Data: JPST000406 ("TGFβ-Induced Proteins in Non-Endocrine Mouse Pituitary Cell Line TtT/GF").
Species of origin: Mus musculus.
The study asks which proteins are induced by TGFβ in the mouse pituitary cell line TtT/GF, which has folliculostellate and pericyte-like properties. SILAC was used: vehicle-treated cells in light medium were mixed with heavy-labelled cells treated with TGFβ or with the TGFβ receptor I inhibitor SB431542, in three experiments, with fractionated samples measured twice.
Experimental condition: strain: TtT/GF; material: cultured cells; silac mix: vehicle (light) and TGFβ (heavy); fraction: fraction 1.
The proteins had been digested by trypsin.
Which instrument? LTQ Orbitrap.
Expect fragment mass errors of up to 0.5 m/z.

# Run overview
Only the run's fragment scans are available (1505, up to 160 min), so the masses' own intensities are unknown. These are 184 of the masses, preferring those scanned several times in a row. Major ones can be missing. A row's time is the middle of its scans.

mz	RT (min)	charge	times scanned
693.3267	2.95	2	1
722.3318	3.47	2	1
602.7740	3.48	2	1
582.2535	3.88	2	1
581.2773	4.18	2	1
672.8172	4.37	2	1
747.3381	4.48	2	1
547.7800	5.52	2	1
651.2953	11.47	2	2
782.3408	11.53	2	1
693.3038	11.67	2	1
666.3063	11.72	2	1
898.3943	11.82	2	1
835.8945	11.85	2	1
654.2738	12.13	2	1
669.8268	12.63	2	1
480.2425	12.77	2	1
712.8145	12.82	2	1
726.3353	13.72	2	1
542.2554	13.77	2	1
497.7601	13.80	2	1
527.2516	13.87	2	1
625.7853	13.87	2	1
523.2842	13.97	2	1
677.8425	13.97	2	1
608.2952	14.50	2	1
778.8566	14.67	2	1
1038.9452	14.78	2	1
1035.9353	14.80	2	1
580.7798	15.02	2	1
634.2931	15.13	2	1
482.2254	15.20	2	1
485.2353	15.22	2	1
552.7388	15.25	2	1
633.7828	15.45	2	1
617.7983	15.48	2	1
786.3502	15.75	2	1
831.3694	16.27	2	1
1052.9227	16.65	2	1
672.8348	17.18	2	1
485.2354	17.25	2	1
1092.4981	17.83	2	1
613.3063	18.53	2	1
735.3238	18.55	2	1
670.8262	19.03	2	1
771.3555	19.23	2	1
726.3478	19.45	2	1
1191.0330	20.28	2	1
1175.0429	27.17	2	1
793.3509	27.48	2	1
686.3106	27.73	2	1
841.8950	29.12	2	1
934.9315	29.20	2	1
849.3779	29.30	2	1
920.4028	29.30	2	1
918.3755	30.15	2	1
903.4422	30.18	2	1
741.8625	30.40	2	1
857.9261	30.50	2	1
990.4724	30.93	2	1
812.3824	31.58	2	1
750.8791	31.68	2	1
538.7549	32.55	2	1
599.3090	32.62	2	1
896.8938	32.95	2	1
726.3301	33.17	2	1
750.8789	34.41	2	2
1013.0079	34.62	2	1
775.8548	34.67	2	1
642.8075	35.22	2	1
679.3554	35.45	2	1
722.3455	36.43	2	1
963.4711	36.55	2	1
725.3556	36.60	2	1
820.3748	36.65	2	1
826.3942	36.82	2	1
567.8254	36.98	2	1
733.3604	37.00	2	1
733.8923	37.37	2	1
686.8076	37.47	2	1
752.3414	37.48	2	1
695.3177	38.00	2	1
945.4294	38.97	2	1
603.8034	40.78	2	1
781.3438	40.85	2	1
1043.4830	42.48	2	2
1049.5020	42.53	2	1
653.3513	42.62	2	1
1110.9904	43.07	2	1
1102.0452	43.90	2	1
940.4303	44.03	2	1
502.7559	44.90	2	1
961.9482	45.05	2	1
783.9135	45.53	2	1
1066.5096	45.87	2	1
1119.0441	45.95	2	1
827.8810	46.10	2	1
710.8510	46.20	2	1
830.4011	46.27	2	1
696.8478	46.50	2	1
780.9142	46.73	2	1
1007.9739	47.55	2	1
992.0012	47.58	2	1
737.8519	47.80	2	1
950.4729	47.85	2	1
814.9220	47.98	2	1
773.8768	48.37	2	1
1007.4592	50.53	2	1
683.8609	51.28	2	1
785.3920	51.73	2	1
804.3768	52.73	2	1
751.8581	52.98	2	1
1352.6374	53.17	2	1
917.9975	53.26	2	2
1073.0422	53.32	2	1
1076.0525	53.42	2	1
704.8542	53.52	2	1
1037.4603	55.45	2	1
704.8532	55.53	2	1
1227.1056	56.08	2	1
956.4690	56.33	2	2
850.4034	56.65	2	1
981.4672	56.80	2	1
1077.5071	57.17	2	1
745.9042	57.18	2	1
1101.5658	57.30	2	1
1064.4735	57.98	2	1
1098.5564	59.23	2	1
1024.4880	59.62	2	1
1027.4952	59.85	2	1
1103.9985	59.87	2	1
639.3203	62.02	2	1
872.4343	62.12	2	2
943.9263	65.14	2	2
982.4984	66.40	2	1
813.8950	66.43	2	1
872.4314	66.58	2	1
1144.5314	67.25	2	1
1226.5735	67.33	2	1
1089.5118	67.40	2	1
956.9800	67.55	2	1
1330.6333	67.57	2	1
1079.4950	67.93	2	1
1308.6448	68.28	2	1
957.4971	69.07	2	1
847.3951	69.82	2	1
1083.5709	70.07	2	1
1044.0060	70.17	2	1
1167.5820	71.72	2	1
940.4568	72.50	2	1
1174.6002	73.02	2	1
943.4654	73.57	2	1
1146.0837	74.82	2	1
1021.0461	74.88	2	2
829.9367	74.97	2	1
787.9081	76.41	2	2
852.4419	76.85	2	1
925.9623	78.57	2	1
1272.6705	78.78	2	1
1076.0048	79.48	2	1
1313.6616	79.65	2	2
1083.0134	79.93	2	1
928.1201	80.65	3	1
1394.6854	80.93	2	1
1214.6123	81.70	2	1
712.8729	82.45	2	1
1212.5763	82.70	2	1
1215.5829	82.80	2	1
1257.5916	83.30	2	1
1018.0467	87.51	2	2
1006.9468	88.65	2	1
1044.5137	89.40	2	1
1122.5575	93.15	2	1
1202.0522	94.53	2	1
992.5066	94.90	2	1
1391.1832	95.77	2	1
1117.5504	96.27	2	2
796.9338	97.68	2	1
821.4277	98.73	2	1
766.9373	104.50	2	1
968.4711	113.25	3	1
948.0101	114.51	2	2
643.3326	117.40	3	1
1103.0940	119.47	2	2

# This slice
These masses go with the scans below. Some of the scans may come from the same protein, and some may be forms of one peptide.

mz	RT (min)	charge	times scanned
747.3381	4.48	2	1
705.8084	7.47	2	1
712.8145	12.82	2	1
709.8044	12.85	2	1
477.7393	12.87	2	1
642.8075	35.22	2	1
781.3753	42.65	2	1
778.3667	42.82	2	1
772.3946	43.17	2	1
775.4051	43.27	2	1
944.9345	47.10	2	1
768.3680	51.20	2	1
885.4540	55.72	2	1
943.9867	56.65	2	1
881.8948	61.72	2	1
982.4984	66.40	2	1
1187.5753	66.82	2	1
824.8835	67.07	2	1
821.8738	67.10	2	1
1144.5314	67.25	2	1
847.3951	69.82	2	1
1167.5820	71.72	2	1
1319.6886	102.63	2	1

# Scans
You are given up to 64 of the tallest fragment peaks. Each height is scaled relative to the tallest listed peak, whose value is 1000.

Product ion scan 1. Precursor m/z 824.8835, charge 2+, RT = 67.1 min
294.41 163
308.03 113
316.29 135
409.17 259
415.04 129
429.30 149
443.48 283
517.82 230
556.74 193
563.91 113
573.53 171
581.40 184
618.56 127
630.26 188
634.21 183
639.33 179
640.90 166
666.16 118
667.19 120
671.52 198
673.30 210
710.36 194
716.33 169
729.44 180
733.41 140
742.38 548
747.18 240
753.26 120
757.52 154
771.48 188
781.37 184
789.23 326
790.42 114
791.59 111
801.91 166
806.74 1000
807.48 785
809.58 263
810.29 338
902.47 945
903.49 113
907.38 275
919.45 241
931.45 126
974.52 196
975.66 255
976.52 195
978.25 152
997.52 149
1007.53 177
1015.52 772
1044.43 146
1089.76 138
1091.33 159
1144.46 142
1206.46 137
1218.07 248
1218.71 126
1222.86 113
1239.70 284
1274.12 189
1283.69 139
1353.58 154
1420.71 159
Fragment matches:
b5+	634.21
y5+	671.52
b6-H2O+	729.44
y6+	742.38
y7+	902.47
y7+ isotope	903.49
b7+	907.38
y8-H2O+	997.52
y8+	1015.52
y9+	1144.46
b10+	1206.46
b11+	1353.58
y11+	1420.71
Best match: VEFEELC(+57.02)ADLFDR(+6.02)
Certainty: 99%
Source protein: Hypoxia up-regulated protein 1 (Hyou1, Q9JKR6)

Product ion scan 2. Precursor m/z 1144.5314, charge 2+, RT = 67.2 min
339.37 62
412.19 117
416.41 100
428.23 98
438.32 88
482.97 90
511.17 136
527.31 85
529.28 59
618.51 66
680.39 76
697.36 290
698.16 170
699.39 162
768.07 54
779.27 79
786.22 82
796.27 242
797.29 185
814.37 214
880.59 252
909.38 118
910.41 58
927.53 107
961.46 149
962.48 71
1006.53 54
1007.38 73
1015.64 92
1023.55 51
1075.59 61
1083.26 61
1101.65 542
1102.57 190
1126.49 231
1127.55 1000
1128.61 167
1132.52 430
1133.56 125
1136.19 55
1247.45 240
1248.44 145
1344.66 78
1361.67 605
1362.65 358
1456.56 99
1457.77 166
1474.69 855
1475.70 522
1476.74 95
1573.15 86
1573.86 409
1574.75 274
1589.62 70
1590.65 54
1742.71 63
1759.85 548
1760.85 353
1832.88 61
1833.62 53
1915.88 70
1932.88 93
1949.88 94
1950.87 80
Fragment matches:
y3+	339.37
b4-H2O+	412.19
y4+	438.32
b5-H2O+	511.17
b5+	529.28
b6-H2O+	697.36
y6+	699.39
b7-H2O+	796.27
y7+ or b7+	814.37
y15++	880.59
b8-H2O+	909.38
b8+	927.53
y8+	961.46
y8+ isotope	962.48
y18-H2O++	1006.53
y18++	1015.64
b9-H2O+	1023.55
y9+	1075.59
y10+	1132.52
y10+ isotope	1133.56
y11+	1247.45
y11+ isotope	1248.44
y12-NH3+	1344.66
y12+	1361.67
y12+ isotope	1362.65
b13-H2O+	1456.56
y13+	1474.69
y13+ isotope	1475.70
y14+	1573.86
y14+ isotope	1574.75
b14+	1589.62
b14+ isotope	1590.65
y15-NH3+	1742.71
y15+	1759.85
y15+ isotope	1760.85
b16-H2O+	1832.88
y17+	1915.88
b17-NH3+	1932.88
b17+	1949.88
b17+ isotope	1950.87
Best match: EENGVWVLNDGNFDNFVADK(+6.02)
Certainty: 99%
Source protein: Protein disulfide-isomerase A4 (Pdia4, P08003)

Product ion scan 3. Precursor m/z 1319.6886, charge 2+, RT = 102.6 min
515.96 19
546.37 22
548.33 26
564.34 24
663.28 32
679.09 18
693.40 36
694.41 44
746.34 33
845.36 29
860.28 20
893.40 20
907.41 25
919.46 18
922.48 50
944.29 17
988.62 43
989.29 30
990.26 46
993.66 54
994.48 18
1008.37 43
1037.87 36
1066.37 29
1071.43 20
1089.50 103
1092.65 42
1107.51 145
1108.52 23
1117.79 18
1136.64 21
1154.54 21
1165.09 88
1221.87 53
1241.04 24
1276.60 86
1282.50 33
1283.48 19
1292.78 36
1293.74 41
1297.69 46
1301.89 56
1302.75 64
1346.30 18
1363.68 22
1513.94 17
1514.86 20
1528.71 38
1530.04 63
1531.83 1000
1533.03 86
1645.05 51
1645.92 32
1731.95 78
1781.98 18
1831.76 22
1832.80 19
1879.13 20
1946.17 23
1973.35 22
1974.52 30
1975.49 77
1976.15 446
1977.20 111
Fragment matches:
b5-H2O+	546.37
b5+	564.34
b6+	663.28
y6+	694.41
b8+	907.41
y8+	922.48
y19++	988.62
y9+	993.66
b10-H2O+	1089.50
y10+	1092.65
b10+	1107.51
b10+ isotope	1108.52
y11+	1221.87
y12+	1292.78
y13+	1363.68
y15-NH3+	1514.86
b15-H2O+	1528.71
y15+	1531.83
y15+ isotope	1533.03
y16+	1645.05
y17+	1731.95
b18+	1831.76
b18+ isotope	1832.80
y18+	1879.13
y19+	1976.15
y19+ isotope	1977.20
Best match: YAVDDVPFSIPAAAEVADLSNIINK(+6.02)
Certainty: 99%
Source protein: Ribosome biogenesis protein WDR12 (Wdr12, Q9JJA4)

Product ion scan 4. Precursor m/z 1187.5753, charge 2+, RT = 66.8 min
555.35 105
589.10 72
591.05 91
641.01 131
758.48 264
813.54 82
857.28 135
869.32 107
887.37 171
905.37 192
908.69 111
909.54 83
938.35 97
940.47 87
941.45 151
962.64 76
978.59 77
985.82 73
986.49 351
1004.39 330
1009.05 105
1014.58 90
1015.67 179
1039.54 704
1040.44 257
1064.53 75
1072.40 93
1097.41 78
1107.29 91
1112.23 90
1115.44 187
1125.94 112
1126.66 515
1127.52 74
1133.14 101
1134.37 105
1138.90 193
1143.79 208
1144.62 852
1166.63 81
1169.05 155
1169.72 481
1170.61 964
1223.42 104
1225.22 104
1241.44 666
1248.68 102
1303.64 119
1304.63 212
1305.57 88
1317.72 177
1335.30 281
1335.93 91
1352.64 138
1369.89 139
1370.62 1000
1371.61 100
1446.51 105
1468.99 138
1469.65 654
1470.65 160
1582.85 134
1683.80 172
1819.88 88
Fragment matches:
y5+	555.35
y7+	813.54
b8-H2O+	887.37
b8+	905.37
b9-H2O+	986.49
b9+	1004.39
y9+	1039.54
y9+ isotope	1040.44
y19-H2O++	1064.53
b10-H2O+	1115.44
y10+	1126.66
y10+ isotope	1127.52
y11+	1241.44
b11+	1248.68
b12-H2O+	1317.72
y12-H2O+	1352.64
y12+	1370.62
y12+ isotope	1371.61
y13+	1469.65
y13+ isotope	1470.65
y14+	1582.85
y15+	1683.80
b16+	1819.88
Best match: VESVFETLVEDSPEEESTLTK(+6.02)
Certainty: 90%
Source protein: Hypoxia up-regulated protein 1 (Hyou1, Q9JKR6)

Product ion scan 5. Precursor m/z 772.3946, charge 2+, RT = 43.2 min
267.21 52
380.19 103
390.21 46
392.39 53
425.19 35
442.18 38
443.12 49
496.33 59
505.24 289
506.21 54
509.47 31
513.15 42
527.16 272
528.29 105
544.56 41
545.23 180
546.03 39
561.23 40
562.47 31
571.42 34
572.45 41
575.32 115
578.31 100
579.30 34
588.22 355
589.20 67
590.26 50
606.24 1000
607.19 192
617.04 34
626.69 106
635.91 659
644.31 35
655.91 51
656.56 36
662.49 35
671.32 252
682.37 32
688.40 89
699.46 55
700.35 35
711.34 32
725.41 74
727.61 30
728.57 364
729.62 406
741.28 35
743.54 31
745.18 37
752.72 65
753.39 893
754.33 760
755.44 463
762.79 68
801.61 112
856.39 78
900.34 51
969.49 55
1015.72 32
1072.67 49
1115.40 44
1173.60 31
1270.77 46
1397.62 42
Fragment matches:
y5+	575.32
y11-H2O++	578.31
y12++	635.91
b7+	644.31
y6-NH3+ or y13++	671.32
y6+	688.40
b8-H2O+	725.41
y7+	801.61
b9+	856.39
b10+	969.49
y9+	1015.72
y10+	1072.67
y11+	1173.60
y12+	1270.77
b14+	1397.62
Best match: SDAPTGDVLLDEALK
Certainty: 99%
Source protein: Golgi phosphoprotein 3 (Golph3, Q9CRA5)

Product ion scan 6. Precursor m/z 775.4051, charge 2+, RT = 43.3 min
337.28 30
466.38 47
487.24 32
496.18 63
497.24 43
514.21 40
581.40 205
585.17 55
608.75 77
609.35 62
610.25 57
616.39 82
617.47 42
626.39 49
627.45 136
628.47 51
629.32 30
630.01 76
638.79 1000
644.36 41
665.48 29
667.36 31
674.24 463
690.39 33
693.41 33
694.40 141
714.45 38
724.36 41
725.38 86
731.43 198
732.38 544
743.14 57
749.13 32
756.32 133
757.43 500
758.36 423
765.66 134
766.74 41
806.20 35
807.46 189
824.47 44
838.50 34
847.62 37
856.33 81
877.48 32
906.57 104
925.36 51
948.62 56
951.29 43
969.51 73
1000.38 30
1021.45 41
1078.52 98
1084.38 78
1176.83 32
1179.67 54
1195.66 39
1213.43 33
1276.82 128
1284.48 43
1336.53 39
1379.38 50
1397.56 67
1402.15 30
Relative to scan 5, the neutral mass is about 6.02 Da heavier. The peaks in common include scan 5's b7+, b9+, b10+ and b14+. Moved by the same mass: that scan's y5+ to 581.40, y6+ to 694.40, y7+ to 807.46, y9+ to 1021.45, y10+ to 1078.52.
Fragment matches:
y3+	337.28
y4+	466.38
y5+	581.40
a7+	616.39
y12++	638.79
b7+	644.36
y13++	674.24
y6+	694.40
b8-H2O+	725.38
y14++	732.38
b8+	743.14
y7+	807.46
b9-H2O+	838.50
b9+	856.33
y8+	906.57
b10+	969.51
y9+	1021.45
y10+	1078.52
b11+	1084.38
y11+	1179.67
b12-H2O+	1195.66
b12+	1213.43
y12+	1276.82
b13+	1284.48
b14+	1397.56
Best match: SDAPTGDVLLDEALK(+6.02)
Certainty: 99%
Source protein: Golgi phosphoprotein 3 (Golph3, Q9CRA5)

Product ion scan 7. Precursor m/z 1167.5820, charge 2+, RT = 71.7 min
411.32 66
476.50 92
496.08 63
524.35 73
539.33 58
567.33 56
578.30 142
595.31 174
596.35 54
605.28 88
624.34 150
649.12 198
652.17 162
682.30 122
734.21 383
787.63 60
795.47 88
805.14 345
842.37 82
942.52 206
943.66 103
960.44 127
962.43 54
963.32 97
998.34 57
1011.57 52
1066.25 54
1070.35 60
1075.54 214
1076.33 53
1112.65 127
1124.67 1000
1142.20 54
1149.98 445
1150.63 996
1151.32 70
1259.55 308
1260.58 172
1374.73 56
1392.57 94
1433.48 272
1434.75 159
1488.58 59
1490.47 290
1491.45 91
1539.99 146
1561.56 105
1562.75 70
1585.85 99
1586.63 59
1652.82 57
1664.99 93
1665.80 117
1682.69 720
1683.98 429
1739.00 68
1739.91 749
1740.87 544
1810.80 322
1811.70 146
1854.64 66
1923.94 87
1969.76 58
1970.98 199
Fragment matches:
b4+	411.32
b5+	524.35
a6+	567.33
y5-NH3+ or b6-NH3+	578.30
y5+ or b6+	595.31
a7+	624.34
b7+	652.17
y6+	682.30
y7+	795.47
y15++	842.37
y8+ or b10-H2O+	942.52
b10+	960.44
y18++	962.43
y19++	998.34
b11+	1075.54
y10+	1112.65
y11+	1259.55
y11+ isotope	1260.58
b14+	1392.57
y13+	1488.58
b15+	1539.99
y14+	1585.85
b16+	1652.82
y15-NH3+	1665.80
y15+	1682.69
y16+ or b17+	1739.91
y17+	1810.80
y17+ isotope	1811.70
y18+	1923.94
b19+	1969.76
Best match: IPEALAGPPNDFGLFLSDDDPK(+6.02)
Certainty: 99%
Source protein: Talin-1 (Tln1, P26039)

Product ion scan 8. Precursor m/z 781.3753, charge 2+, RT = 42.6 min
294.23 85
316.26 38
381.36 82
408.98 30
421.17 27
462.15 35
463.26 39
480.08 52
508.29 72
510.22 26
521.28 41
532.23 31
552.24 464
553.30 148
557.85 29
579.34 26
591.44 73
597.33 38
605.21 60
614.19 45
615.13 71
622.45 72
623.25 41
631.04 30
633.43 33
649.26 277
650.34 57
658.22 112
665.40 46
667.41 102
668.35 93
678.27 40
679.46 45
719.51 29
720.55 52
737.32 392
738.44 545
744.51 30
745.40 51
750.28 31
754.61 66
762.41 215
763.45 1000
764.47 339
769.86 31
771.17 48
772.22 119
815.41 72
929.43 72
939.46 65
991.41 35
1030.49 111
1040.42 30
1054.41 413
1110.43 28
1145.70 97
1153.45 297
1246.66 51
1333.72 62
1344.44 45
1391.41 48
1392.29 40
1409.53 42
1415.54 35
Fragment matches:
b3+	316.26
b5+	532.23
y4+	553.30
a6+	605.21
y11-H2O++	658.22
y11++	667.41
y5+	668.35
prec-H2O++	772.22
y6+	815.41
y7+	929.43
b9-H2O+	991.41
y8+	1030.49
b10+	1110.43
y9+	1145.70
y10+	1246.66
y11+	1333.72
b12+	1409.53
Best match: LDSTDTNFDTWIK(+6.02)
Certainty: 99%
Source protein: Protein SGT1 homolog (Sugt1, Q9CX34)

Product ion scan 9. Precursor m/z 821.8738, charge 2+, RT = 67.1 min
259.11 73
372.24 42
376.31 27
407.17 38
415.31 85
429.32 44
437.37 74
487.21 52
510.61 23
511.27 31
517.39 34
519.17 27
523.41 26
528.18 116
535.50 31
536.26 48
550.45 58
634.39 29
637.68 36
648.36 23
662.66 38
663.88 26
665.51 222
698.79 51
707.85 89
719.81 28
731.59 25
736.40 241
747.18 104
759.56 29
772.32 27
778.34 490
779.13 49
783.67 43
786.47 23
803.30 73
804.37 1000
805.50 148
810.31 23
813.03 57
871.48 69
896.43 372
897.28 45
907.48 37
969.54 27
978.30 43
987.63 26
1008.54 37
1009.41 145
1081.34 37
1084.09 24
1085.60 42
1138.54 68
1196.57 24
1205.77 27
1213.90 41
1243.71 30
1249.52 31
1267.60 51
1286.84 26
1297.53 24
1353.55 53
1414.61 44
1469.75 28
Against scan 1, this peptide measures about 6.02 Da lighter. The peaks in common include scan 1's b7+ and b11+. Shifted by that mass: that scan's y5+ to 665.51, y6+ to 736.40, y7+ to 896.43, y8+ to 1009.41, y9+ to 1138.54.
Fragment matches:
b3+	376.31
y3+	437.37
b4-H2O+	487.21
y4+	550.45
y5-NH3+	648.36
y5+	665.51
y11++	707.85
y6+	736.40
b6+	747.18
prec-H2O++	813.03
y7+	896.43
y7+ isotope	897.28
b7+	907.48
b8+	978.30
y8+	1009.41
y9+	1138.54
y10-H2O+	1249.52
y10+	1267.60
b11+	1353.55
y11+	1414.61
Best match: VEFEELC(+57.02)ADLFDR
Certainty: 99%
Source protein: Hypoxia up-regulated protein 1 (Hyou1, Q9JKR6)

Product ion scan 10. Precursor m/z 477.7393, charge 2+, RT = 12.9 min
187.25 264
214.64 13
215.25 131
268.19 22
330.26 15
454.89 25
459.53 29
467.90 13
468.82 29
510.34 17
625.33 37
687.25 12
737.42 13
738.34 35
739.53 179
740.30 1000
Fragment matches:
a2+	187.25
b2+	215.25
y2+	268.19
b3+	330.26
prec-H2O++	468.82
y5+	625.33
b6+	687.25
y6+	740.30
Best match: TIDDLEDK(+6.02)
Certainty: 99%
Source protein: Isoform 2 of Tropomyosin alpha-3 chain (Tpm3, P21107-2) (or a close relative)

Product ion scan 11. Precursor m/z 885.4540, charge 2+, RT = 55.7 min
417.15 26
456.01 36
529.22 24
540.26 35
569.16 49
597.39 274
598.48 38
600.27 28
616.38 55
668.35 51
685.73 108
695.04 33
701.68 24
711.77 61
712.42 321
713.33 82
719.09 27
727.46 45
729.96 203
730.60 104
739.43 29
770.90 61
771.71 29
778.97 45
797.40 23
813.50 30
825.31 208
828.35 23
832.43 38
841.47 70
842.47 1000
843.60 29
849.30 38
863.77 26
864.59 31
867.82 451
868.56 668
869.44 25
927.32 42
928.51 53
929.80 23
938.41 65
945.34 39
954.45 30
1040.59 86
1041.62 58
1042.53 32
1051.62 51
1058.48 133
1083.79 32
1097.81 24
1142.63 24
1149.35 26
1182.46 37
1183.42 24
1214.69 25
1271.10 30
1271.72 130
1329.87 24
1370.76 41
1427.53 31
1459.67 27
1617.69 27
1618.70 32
Fragment matches:
y5+	540.26
y13++	685.73
y7+	712.42
y7+ isotope	713.33
y15++	770.90
y8+	825.31
b8+	832.43
b9-NH3+	928.51
y9+	938.41
b9+	945.34
b10-H2O+	1040.59
y10+	1051.62
b10+	1058.48
y11+	1214.69
y12+	1271.72
y13+	1370.76
b14+	1459.67
b16+	1617.69
b16+ isotope	1618.70
Best match: NDLGVGYLLLGDNDSAK(+6.02)
Certainty: 99%
Source protein: Aspartyl/asparaginyl beta-hydroxylase (Asph, Q8BSY0)

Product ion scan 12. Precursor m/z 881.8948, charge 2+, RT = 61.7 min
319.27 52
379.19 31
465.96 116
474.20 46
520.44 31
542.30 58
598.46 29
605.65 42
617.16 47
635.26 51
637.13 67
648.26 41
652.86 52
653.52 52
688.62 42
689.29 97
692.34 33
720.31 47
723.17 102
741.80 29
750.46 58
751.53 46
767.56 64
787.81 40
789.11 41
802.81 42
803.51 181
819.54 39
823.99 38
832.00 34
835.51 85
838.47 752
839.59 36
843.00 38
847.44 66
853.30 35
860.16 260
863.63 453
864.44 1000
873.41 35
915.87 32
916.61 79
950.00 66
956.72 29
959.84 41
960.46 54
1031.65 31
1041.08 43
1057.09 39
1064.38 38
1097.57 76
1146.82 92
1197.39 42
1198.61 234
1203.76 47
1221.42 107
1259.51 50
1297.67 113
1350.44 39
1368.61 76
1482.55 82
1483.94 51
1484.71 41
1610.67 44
Fragment matches:
y4+	542.30
b6+	617.16
y5+	689.29
y13++	789.11
y6+	803.51
b8+	847.44
y7+	916.61
b9+	960.46
y8+	1031.65
y9+	1146.82
b11+	1221.42
b12+	1368.61
b13+	1482.55
b14+	1610.67
Best match: DASDDLDDLNFFNQK(+6.02)
Certainty: 99%
Source protein: Eukaryotic translation initiation factor 2 subunit 2 (Eif2s2, Q99L45)

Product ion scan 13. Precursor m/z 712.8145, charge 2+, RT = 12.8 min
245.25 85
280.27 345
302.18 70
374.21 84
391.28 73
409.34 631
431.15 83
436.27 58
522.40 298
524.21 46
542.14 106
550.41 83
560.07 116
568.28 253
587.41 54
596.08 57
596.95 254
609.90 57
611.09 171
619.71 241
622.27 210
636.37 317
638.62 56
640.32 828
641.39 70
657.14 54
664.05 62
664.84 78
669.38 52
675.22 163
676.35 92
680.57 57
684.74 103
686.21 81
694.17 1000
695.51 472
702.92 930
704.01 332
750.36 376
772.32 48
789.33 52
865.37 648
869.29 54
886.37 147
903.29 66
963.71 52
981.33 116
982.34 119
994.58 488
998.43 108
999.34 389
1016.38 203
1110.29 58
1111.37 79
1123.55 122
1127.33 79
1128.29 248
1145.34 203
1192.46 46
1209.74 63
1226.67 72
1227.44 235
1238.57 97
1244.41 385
Fragment matches:
y2+	280.27
b3+	302.18
y3-H2O+	391.28
y3+	409.34
b4+	431.15
y4+	522.40
b5-H2O+	542.14
b5+	560.07
y10++	619.71
y5+	636.37
b6-H2O+	657.14
b6+	675.22
b6+ isotope	676.35
y11++	684.74
y6+	750.36
b7-NH3+	772.32
b7+	789.33
y7+	865.37
b8-NH3+	886.37
b8+	903.29
y8+	994.58
b9-H2O+	998.43
b9-NH3+	999.34
b9+	1016.38
y9+	1123.55
b10-H2O+	1127.33
b10-NH3+	1128.29
b10+	1145.34
b11-H2O+	1226.67
b11-NH3+	1227.44
y10+	1238.57
b11+	1244.41
Best match: GEDEEDNNLEVR(+6.02)
Certainty: 99%
Source protein: Dolichyl-diphosphooligosaccharide--protein glycosyltransferase subunit 1 (Rpn1, Q91YQ5)

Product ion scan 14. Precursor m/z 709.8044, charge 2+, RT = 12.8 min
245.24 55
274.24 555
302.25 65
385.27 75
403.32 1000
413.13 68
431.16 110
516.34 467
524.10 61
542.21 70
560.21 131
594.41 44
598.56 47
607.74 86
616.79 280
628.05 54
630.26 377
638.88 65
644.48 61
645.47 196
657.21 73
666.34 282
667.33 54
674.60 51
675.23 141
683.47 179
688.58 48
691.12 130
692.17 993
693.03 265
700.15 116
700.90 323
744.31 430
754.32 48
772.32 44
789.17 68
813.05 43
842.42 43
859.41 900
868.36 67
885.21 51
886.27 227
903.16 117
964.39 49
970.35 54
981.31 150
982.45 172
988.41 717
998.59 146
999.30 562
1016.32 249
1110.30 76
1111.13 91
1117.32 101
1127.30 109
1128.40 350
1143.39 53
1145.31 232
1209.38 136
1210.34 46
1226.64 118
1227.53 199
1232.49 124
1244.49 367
Compared with scan 13, this peptide measures about 6.02 Da lighter. The peaks in common include that scan's b4+, b5+, b6+, b7+, b8+, b9+, b10+ and b11+. Shifted by that mass: scan 13's y2+ to 274.24, y3+ to 403.32, y4+ to 516.34, y5+ to 630.26, y6+ to 744.31.
Fragment matches:
y2+	274.24
y3-H2O+	385.27
y3+	403.32
b4-H2O+	413.13
b4+	431.16
y4+	516.34
b5-H2O+	542.21
b5+	560.21
y10-H2O++	607.74
y10++	616.79
y5+	630.26
b6-H2O+	657.21
b6+	675.23
prec-H2O++	700.90
y6+	744.31
b7-NH3+	772.32
b7+	789.17
y7-NH3+	842.42
y7+	859.41
b8-H2O+	885.21
b8-NH3+	886.27
b8+	903.16
y8-H2O+	970.35
y8+	988.41
b9-NH3+	999.30
b9+	1016.32
y9+ or a10+	1117.32
b10-H2O+	1127.30
b10-NH3+	1128.40
b10+	1145.31
b11-NH3+	1227.53
y10+	1232.49
b11+	1244.49
Best match: GEDEEDNNLEVR
Certainty: 99%
Source protein: Dolichyl-diphosphooligosaccharide--protein glycosyltransferase subunit 1 (Rpn1, Q91YQ5)

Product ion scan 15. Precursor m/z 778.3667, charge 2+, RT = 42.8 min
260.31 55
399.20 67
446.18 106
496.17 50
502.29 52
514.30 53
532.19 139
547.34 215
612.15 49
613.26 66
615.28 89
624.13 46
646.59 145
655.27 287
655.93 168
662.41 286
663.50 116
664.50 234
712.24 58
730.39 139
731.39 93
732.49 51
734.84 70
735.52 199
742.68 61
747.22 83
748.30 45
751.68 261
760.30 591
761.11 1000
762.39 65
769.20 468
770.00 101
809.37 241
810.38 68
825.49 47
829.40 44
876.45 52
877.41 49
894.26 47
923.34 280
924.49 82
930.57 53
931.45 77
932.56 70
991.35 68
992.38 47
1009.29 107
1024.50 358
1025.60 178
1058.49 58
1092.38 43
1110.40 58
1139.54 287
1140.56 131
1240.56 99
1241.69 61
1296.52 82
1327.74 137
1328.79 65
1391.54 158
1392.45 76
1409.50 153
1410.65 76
Relative to scan 8, this peptide measures about 6.02 Da lighter. The peaks in common include that scan's b5+, b10+ and b12+. Shifted by that mass: that scan's y4+ to 547.34, y5+ to 662.41, y6+ to 809.37, y7+ to 923.34, y8+ to 1024.50.
Fragment matches:
y2+	260.31
b4-H2O+	399.20
y3+	446.18
b5-H2O+	514.30
b5+	532.19
y4+	547.34
b6-H2O+	615.28
y11-H2O++	655.27
y5+	662.41
y5+ isotope	663.50
y11++	664.50
b7-NH3+	730.39
b7+	747.22
b7+ isotope	748.30
prec-H2O++	769.20
y6+	809.37
y6+ isotope	810.38
b8-H2O+	876.45
b8+	894.26
y7+	923.34
y7+ isotope	924.49
b9-H2O+	991.35
b9+	1009.29
y8+	1024.50
y8+ isotope	1025.60
b10-H2O+	1092.38
b10+	1110.40
y9+	1139.54
y9+ isotope	1140.56
y10+	1240.56
y10+ isotope	1241.69
b11+	1296.52
y11+	1327.74
y11+ isotope	1328.79
b12-H2O+	1391.54
b12+	1409.50
b12+ isotope	1410.65
Best match: LDSTDTNFDTWIK
Certainty: 99%
Source protein: Protein SGT1 homolog (Sugt1, Q9CX34)

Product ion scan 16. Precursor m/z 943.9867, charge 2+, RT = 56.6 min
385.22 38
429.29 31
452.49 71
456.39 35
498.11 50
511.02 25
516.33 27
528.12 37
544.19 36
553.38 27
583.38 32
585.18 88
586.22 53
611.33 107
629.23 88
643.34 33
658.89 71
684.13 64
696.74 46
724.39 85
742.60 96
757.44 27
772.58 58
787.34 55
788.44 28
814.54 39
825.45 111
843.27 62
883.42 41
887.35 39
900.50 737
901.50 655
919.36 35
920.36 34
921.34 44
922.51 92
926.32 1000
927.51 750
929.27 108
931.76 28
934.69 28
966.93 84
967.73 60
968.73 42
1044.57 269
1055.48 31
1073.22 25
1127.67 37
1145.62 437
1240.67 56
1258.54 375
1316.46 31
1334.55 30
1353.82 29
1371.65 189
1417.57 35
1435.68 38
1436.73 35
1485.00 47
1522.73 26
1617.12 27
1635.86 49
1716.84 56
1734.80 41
Fragment matches:
b4-H2O+	385.22
b5-H2O+	498.11
b5+	516.33
y5+	553.38
b6-H2O+	611.33
b6+	629.23
b7-H2O+	724.39
b7+ or y13++	742.60
y7+	814.54
b8-H2O+	825.45
b8+	843.27
y8+	929.27
y9+	1044.57
b10-H2O+	1055.48
b10+	1073.22
y10+	1145.62
y11-H2O+	1240.67
y11+	1258.54
b12-H2O+	1316.46
b12+	1334.55
y12+	1371.65
b13-H2O+	1417.57
b13+	1435.68
b13+ isotope	1436.73
b14+	1522.73
b15+	1635.86
b16-H2O+	1716.84
b16+	1734.80
Best match: EASDIILTDDNFTSIVK(+6.02)
Certainty: 99%
Source protein: Plasma membrane calcium-transporting ATPase 1 (Atp2b1, G5E829) (or a close relative)

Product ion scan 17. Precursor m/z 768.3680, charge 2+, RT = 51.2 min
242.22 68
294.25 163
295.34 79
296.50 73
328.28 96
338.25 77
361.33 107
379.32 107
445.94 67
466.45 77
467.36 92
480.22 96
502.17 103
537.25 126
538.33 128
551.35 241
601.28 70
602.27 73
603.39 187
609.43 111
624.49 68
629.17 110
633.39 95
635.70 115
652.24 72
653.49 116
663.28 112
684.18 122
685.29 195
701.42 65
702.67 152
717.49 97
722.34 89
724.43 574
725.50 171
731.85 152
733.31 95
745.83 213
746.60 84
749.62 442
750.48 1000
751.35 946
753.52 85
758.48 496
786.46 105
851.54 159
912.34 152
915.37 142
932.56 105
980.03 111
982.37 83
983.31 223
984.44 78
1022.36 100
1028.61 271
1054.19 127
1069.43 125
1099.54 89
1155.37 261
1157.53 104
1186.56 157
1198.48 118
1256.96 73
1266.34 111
Fragment matches:
y3+	338.25
y4+	467.36
a5+	480.22
y5+	538.33
b6-H2O+	603.39
y6+	685.29
b7+	750.48
y7+	786.46
b8+	851.54
y8+	915.37
y9+	1028.61
b10+	1069.43
y10+	1099.54
y11+	1186.56
b11+	1198.48
Best match: DYASALETFAEGQK(+6.02)
Certainty: 99%
Source protein: Protein SGT1 homolog (Sugt1, Q9CX34)

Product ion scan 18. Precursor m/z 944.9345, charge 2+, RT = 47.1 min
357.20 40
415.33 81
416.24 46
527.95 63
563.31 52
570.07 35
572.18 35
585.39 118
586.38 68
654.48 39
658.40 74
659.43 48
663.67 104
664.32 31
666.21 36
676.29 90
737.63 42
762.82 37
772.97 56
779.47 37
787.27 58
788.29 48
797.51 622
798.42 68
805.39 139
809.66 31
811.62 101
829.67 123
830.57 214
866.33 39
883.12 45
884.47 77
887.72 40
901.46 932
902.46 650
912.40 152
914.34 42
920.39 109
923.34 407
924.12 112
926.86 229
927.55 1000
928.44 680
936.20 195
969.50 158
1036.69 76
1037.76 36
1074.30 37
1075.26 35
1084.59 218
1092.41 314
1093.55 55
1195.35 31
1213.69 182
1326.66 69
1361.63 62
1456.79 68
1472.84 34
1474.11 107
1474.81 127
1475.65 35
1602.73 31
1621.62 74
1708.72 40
Fragment matches:
y3+	415.33
b5+	563.31
y5+	585.39
b6-H2O+	658.40
y12++	663.67
b6+	676.29
y13++	737.63
y7-H2O+	779.47
b7-H2O+	787.27
y7+	797.51
y7+ isotope	798.42
b7+	805.39
y8+	912.40
b8+	920.39
prec-H2O++	936.20
y9+	969.50
y10+	1084.59
b10+	1092.41
b10+ isotope	1093.55
y11+	1213.69
y12+	1326.66
b13+	1361.63
b14+	1474.81
b14+ isotope	1475.65
y14+	1602.73
b15+	1621.62
b16+	1708.72
Best match: ASQEFLEDGDPDGLFSR(+6.02)
Certainty: 99%
Source protein: Zinc finger CCCH-type antiviral protein 1 (Zc3hav1, Q3UPF5)

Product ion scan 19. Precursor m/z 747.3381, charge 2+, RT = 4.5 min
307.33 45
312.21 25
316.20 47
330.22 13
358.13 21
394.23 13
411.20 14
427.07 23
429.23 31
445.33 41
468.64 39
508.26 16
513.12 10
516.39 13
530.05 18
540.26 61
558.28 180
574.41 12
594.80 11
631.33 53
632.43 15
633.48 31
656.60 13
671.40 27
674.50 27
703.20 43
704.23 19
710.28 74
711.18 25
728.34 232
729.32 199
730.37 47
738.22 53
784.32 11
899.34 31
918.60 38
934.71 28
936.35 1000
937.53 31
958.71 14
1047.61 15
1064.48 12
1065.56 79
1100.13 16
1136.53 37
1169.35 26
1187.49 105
Fragment matches:
y3+	307.33
a3+	330.22
b3+	358.13
y4+	394.23
b4-H2O+	411.20
b4+	429.23
y10++	468.64
y6+	508.26
b5-H2O+	540.26
b5+	558.28
y13++	633.48
y8+	710.28
y8+ isotope	711.18
b7+	784.32
b8+	899.34
y10+	936.35
y10+ isotope	937.53
y11+	1065.56
y12+	1136.53
b12+	1187.49
Best match: LDEAEPEDSGGSPGK(+6.02)
Certainty: 99%
Source protein: Cholesin (Chlsn, Q9CXL3)

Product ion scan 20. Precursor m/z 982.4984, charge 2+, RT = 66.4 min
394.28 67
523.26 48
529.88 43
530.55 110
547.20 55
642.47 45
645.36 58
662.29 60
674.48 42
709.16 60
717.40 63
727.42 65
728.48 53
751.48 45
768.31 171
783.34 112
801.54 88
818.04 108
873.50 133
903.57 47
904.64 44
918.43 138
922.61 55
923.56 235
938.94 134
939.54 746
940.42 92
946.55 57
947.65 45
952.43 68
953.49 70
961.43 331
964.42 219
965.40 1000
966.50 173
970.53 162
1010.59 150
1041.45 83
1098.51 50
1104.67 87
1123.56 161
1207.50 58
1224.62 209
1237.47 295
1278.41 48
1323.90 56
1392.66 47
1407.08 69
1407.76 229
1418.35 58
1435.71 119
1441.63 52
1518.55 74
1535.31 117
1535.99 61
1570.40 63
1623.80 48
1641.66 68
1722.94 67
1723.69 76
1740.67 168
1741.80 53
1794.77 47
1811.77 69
Fragment matches:
y4+	394.28
y5+	523.26
b7+	727.42
y7+	751.48
y15++	768.31
y16++	818.04
y9+	923.56
b9-H2O+	952.43
b9-NH3+	953.49
b9+	970.53
b10+	1041.45
b11+	1098.51
y11+	1123.56
y12+	1237.47
y14+	1407.76
b14+	1441.63
b16-H2O+	1623.80
b16+	1641.66
b17-H2O+	1722.94
b17-NH3+	1723.69
b17+	1740.67
b17+ isotope	1741.80
b18-NH3+	1794.77
b18+	1811.77
Best match: DTLVQGLNEAGDDLEAVAK(+6.02)
Certainty: 99%
Source protein: eIF5-mimic protein 1 (Bzw2, Q91VK1)

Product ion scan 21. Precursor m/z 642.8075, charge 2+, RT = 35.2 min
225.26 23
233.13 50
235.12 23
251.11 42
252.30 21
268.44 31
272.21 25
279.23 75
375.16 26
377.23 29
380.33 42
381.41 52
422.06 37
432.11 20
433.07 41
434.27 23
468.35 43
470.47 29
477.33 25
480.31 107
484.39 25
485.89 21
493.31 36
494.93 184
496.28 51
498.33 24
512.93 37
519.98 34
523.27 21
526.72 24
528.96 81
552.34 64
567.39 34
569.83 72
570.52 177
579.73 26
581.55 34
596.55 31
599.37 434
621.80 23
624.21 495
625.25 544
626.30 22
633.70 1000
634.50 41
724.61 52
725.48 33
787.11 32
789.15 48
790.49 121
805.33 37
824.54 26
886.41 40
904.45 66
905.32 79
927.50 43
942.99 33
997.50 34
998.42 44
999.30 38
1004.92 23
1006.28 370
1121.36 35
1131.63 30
Fragment matches:
b2+	279.23
b3+	380.33
y3+	381.41
b4-H2O+	477.33
y4+	480.31
y8-H2O++ or b4+	494.93
b5-H2O+	624.21
prec-H2O++	633.70
y6+	790.49
b6+	805.33
b7-H2O+	886.41
b7+	904.45
y8+	1006.28
Best match: YDTDFYVLDK(+6.02)
Certainty: 99%
Source protein: Aspartate--tRNA ligase, cytoplasmic (Dars1, Q922B2)

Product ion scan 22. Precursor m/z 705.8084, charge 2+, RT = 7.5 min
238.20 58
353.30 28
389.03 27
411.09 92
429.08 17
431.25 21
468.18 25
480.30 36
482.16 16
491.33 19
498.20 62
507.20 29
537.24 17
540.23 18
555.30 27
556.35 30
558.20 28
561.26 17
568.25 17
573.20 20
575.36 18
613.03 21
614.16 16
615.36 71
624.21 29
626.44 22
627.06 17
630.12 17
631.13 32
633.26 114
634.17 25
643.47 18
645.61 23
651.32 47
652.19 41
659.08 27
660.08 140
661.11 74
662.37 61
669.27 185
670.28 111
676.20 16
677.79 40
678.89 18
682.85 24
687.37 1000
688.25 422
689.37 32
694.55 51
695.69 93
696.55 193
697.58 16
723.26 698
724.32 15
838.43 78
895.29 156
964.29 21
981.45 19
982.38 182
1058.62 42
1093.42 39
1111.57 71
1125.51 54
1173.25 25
Fragment matches:
y2+	238.20
b4-H2O+	411.09
y4+	468.18
b5-H2O+	498.20
b6-H2O+	555.30
b6+	573.20
y6+	626.44
prec-H2O++	696.55
y7+	723.26
y7+ isotope	724.32
y8+	838.43
y9+	895.29
y10-H2O+	964.29
y10+	982.38
b11+	1058.62
y11-H2O+	1093.42
y11+	1111.57
Best match: EGIESGDPGTDDGR(+6.02)
Certainty: 99%
Source protein: Aspartyl/asparaginyl beta-hydroxylase (Asph, Q8BSY0)

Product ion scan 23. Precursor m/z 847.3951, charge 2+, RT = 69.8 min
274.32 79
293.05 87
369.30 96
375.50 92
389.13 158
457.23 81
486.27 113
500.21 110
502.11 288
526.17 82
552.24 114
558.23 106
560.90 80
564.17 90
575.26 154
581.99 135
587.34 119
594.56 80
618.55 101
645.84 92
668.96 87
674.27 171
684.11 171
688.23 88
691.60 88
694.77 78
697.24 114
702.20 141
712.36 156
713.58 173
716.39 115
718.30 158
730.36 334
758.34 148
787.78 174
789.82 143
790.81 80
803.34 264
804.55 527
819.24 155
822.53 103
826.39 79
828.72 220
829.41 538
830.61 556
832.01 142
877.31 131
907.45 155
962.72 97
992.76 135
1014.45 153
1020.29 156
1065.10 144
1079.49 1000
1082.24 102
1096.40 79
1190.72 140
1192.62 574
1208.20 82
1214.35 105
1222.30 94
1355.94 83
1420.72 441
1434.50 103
Fragment matches:
b2+	274.32
b3+	389.13
y4+	486.27
b4+	502.11
a5+	587.34
a6+	674.27
y6-H2O+	712.36
y6+	730.36
y7+	877.31
y9+	1079.49
y10+	1192.62
y12+	1420.72
Best match: IC(+57.02)DLLSDFDEFSAR(+6.02)
Certainty: 99%
Source protein: Adenylosuccinate synthetase isozyme 1 (Adss1, P28650)

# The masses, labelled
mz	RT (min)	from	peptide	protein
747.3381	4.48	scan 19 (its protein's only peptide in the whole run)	LDEAEPEDSGGSPGK(+6.02)	Chlsn (rests on one peptide)
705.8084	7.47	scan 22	EGIESGDPGTDDGR(+6.02)	Asph
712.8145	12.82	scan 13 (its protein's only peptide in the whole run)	GEDEEDNNLEVR(+6.02)	Rpn1 (rests on one peptide)
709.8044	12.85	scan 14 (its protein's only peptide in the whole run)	GEDEEDNNLEVR	Rpn1 (rests on one peptide)
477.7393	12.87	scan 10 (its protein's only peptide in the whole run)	TIDDLEDK(+6.02)	Tpm3 (or a close relative) (rests on one peptide)
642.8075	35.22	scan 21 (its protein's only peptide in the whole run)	YDTDFYVLDK(+6.02)	Dars1 (rests on one peptide)
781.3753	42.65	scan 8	LDSTDTNFDTWIK(+6.02)	Sugt1
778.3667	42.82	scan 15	LDSTDTNFDTWIK	Sugt1
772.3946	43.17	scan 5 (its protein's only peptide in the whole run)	SDAPTGDVLLDEALK	Golph3 (rests on one peptide)
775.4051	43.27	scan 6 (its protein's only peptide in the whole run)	SDAPTGDVLLDEALK(+6.02)	Golph3 (rests on one peptide)
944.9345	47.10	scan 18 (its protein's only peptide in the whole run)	ASQEFLEDGDPDGLFSR(+6.02)	Zc3hav1 (rests on one peptide)
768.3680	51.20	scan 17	DYASALETFAEGQK(+6.02)	Sugt1
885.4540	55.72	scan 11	NDLGVGYLLLGDNDSAK(+6.02)	Asph
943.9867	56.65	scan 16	EASDIILTDDNFTSIVK(+6.02)	Atp2b1 (or a close relative)
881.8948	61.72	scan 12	DASDDLDDLNFFNQK(+6.02)	Eif2s2
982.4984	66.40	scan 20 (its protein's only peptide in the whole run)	DTLVQGLNEAGDDLEAVAK(+6.02)	Bzw2 (rests on one peptide)
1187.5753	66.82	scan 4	VESVFETLVEDSPEEESTLTK(+6.02)	Hyou1
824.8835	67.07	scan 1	VEFEELC(+57.02)ADLFDR(+6.02)	Hyou1
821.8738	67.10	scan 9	VEFEELC(+57.02)ADLFDR	Hyou1
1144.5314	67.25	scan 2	EENGVWVLNDGNFDNFVADK(+6.02)	Pdia4
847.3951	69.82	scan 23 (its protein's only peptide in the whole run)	IC(+57.02)DLLSDFDEFSAR(+6.02)	Adss1 (rests on one peptide)
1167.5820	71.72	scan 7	IPEALAGPPNDFGLFLSDDDPK(+6.02)	Tln1
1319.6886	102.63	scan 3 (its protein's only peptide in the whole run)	YAVDDVPFSIPAAAEVADLSNIINK(+6.02)	Wdr12 (rests on one peptide)

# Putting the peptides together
- Scans 1, 4 and 9: 2 peptides of Hypoxia up-regulated protein 1 (Hyou1, Q9JKR6). These scans cover residues 346-358 and 556-576 of its 999 residues.
- Scans 8, 15 and 17: 2 peptides of Protein SGT1 homolog (Sugt1, Q9CX34). These scans cover residues 94-120 of its 336 residues.
- Scans 11 and 22: 2 peptides of Aspartyl/asparaginyl beta-hydroxylase (Asph, Q8BSY0). These scans cover residues 441-457 and 496-509 of its 741 residues.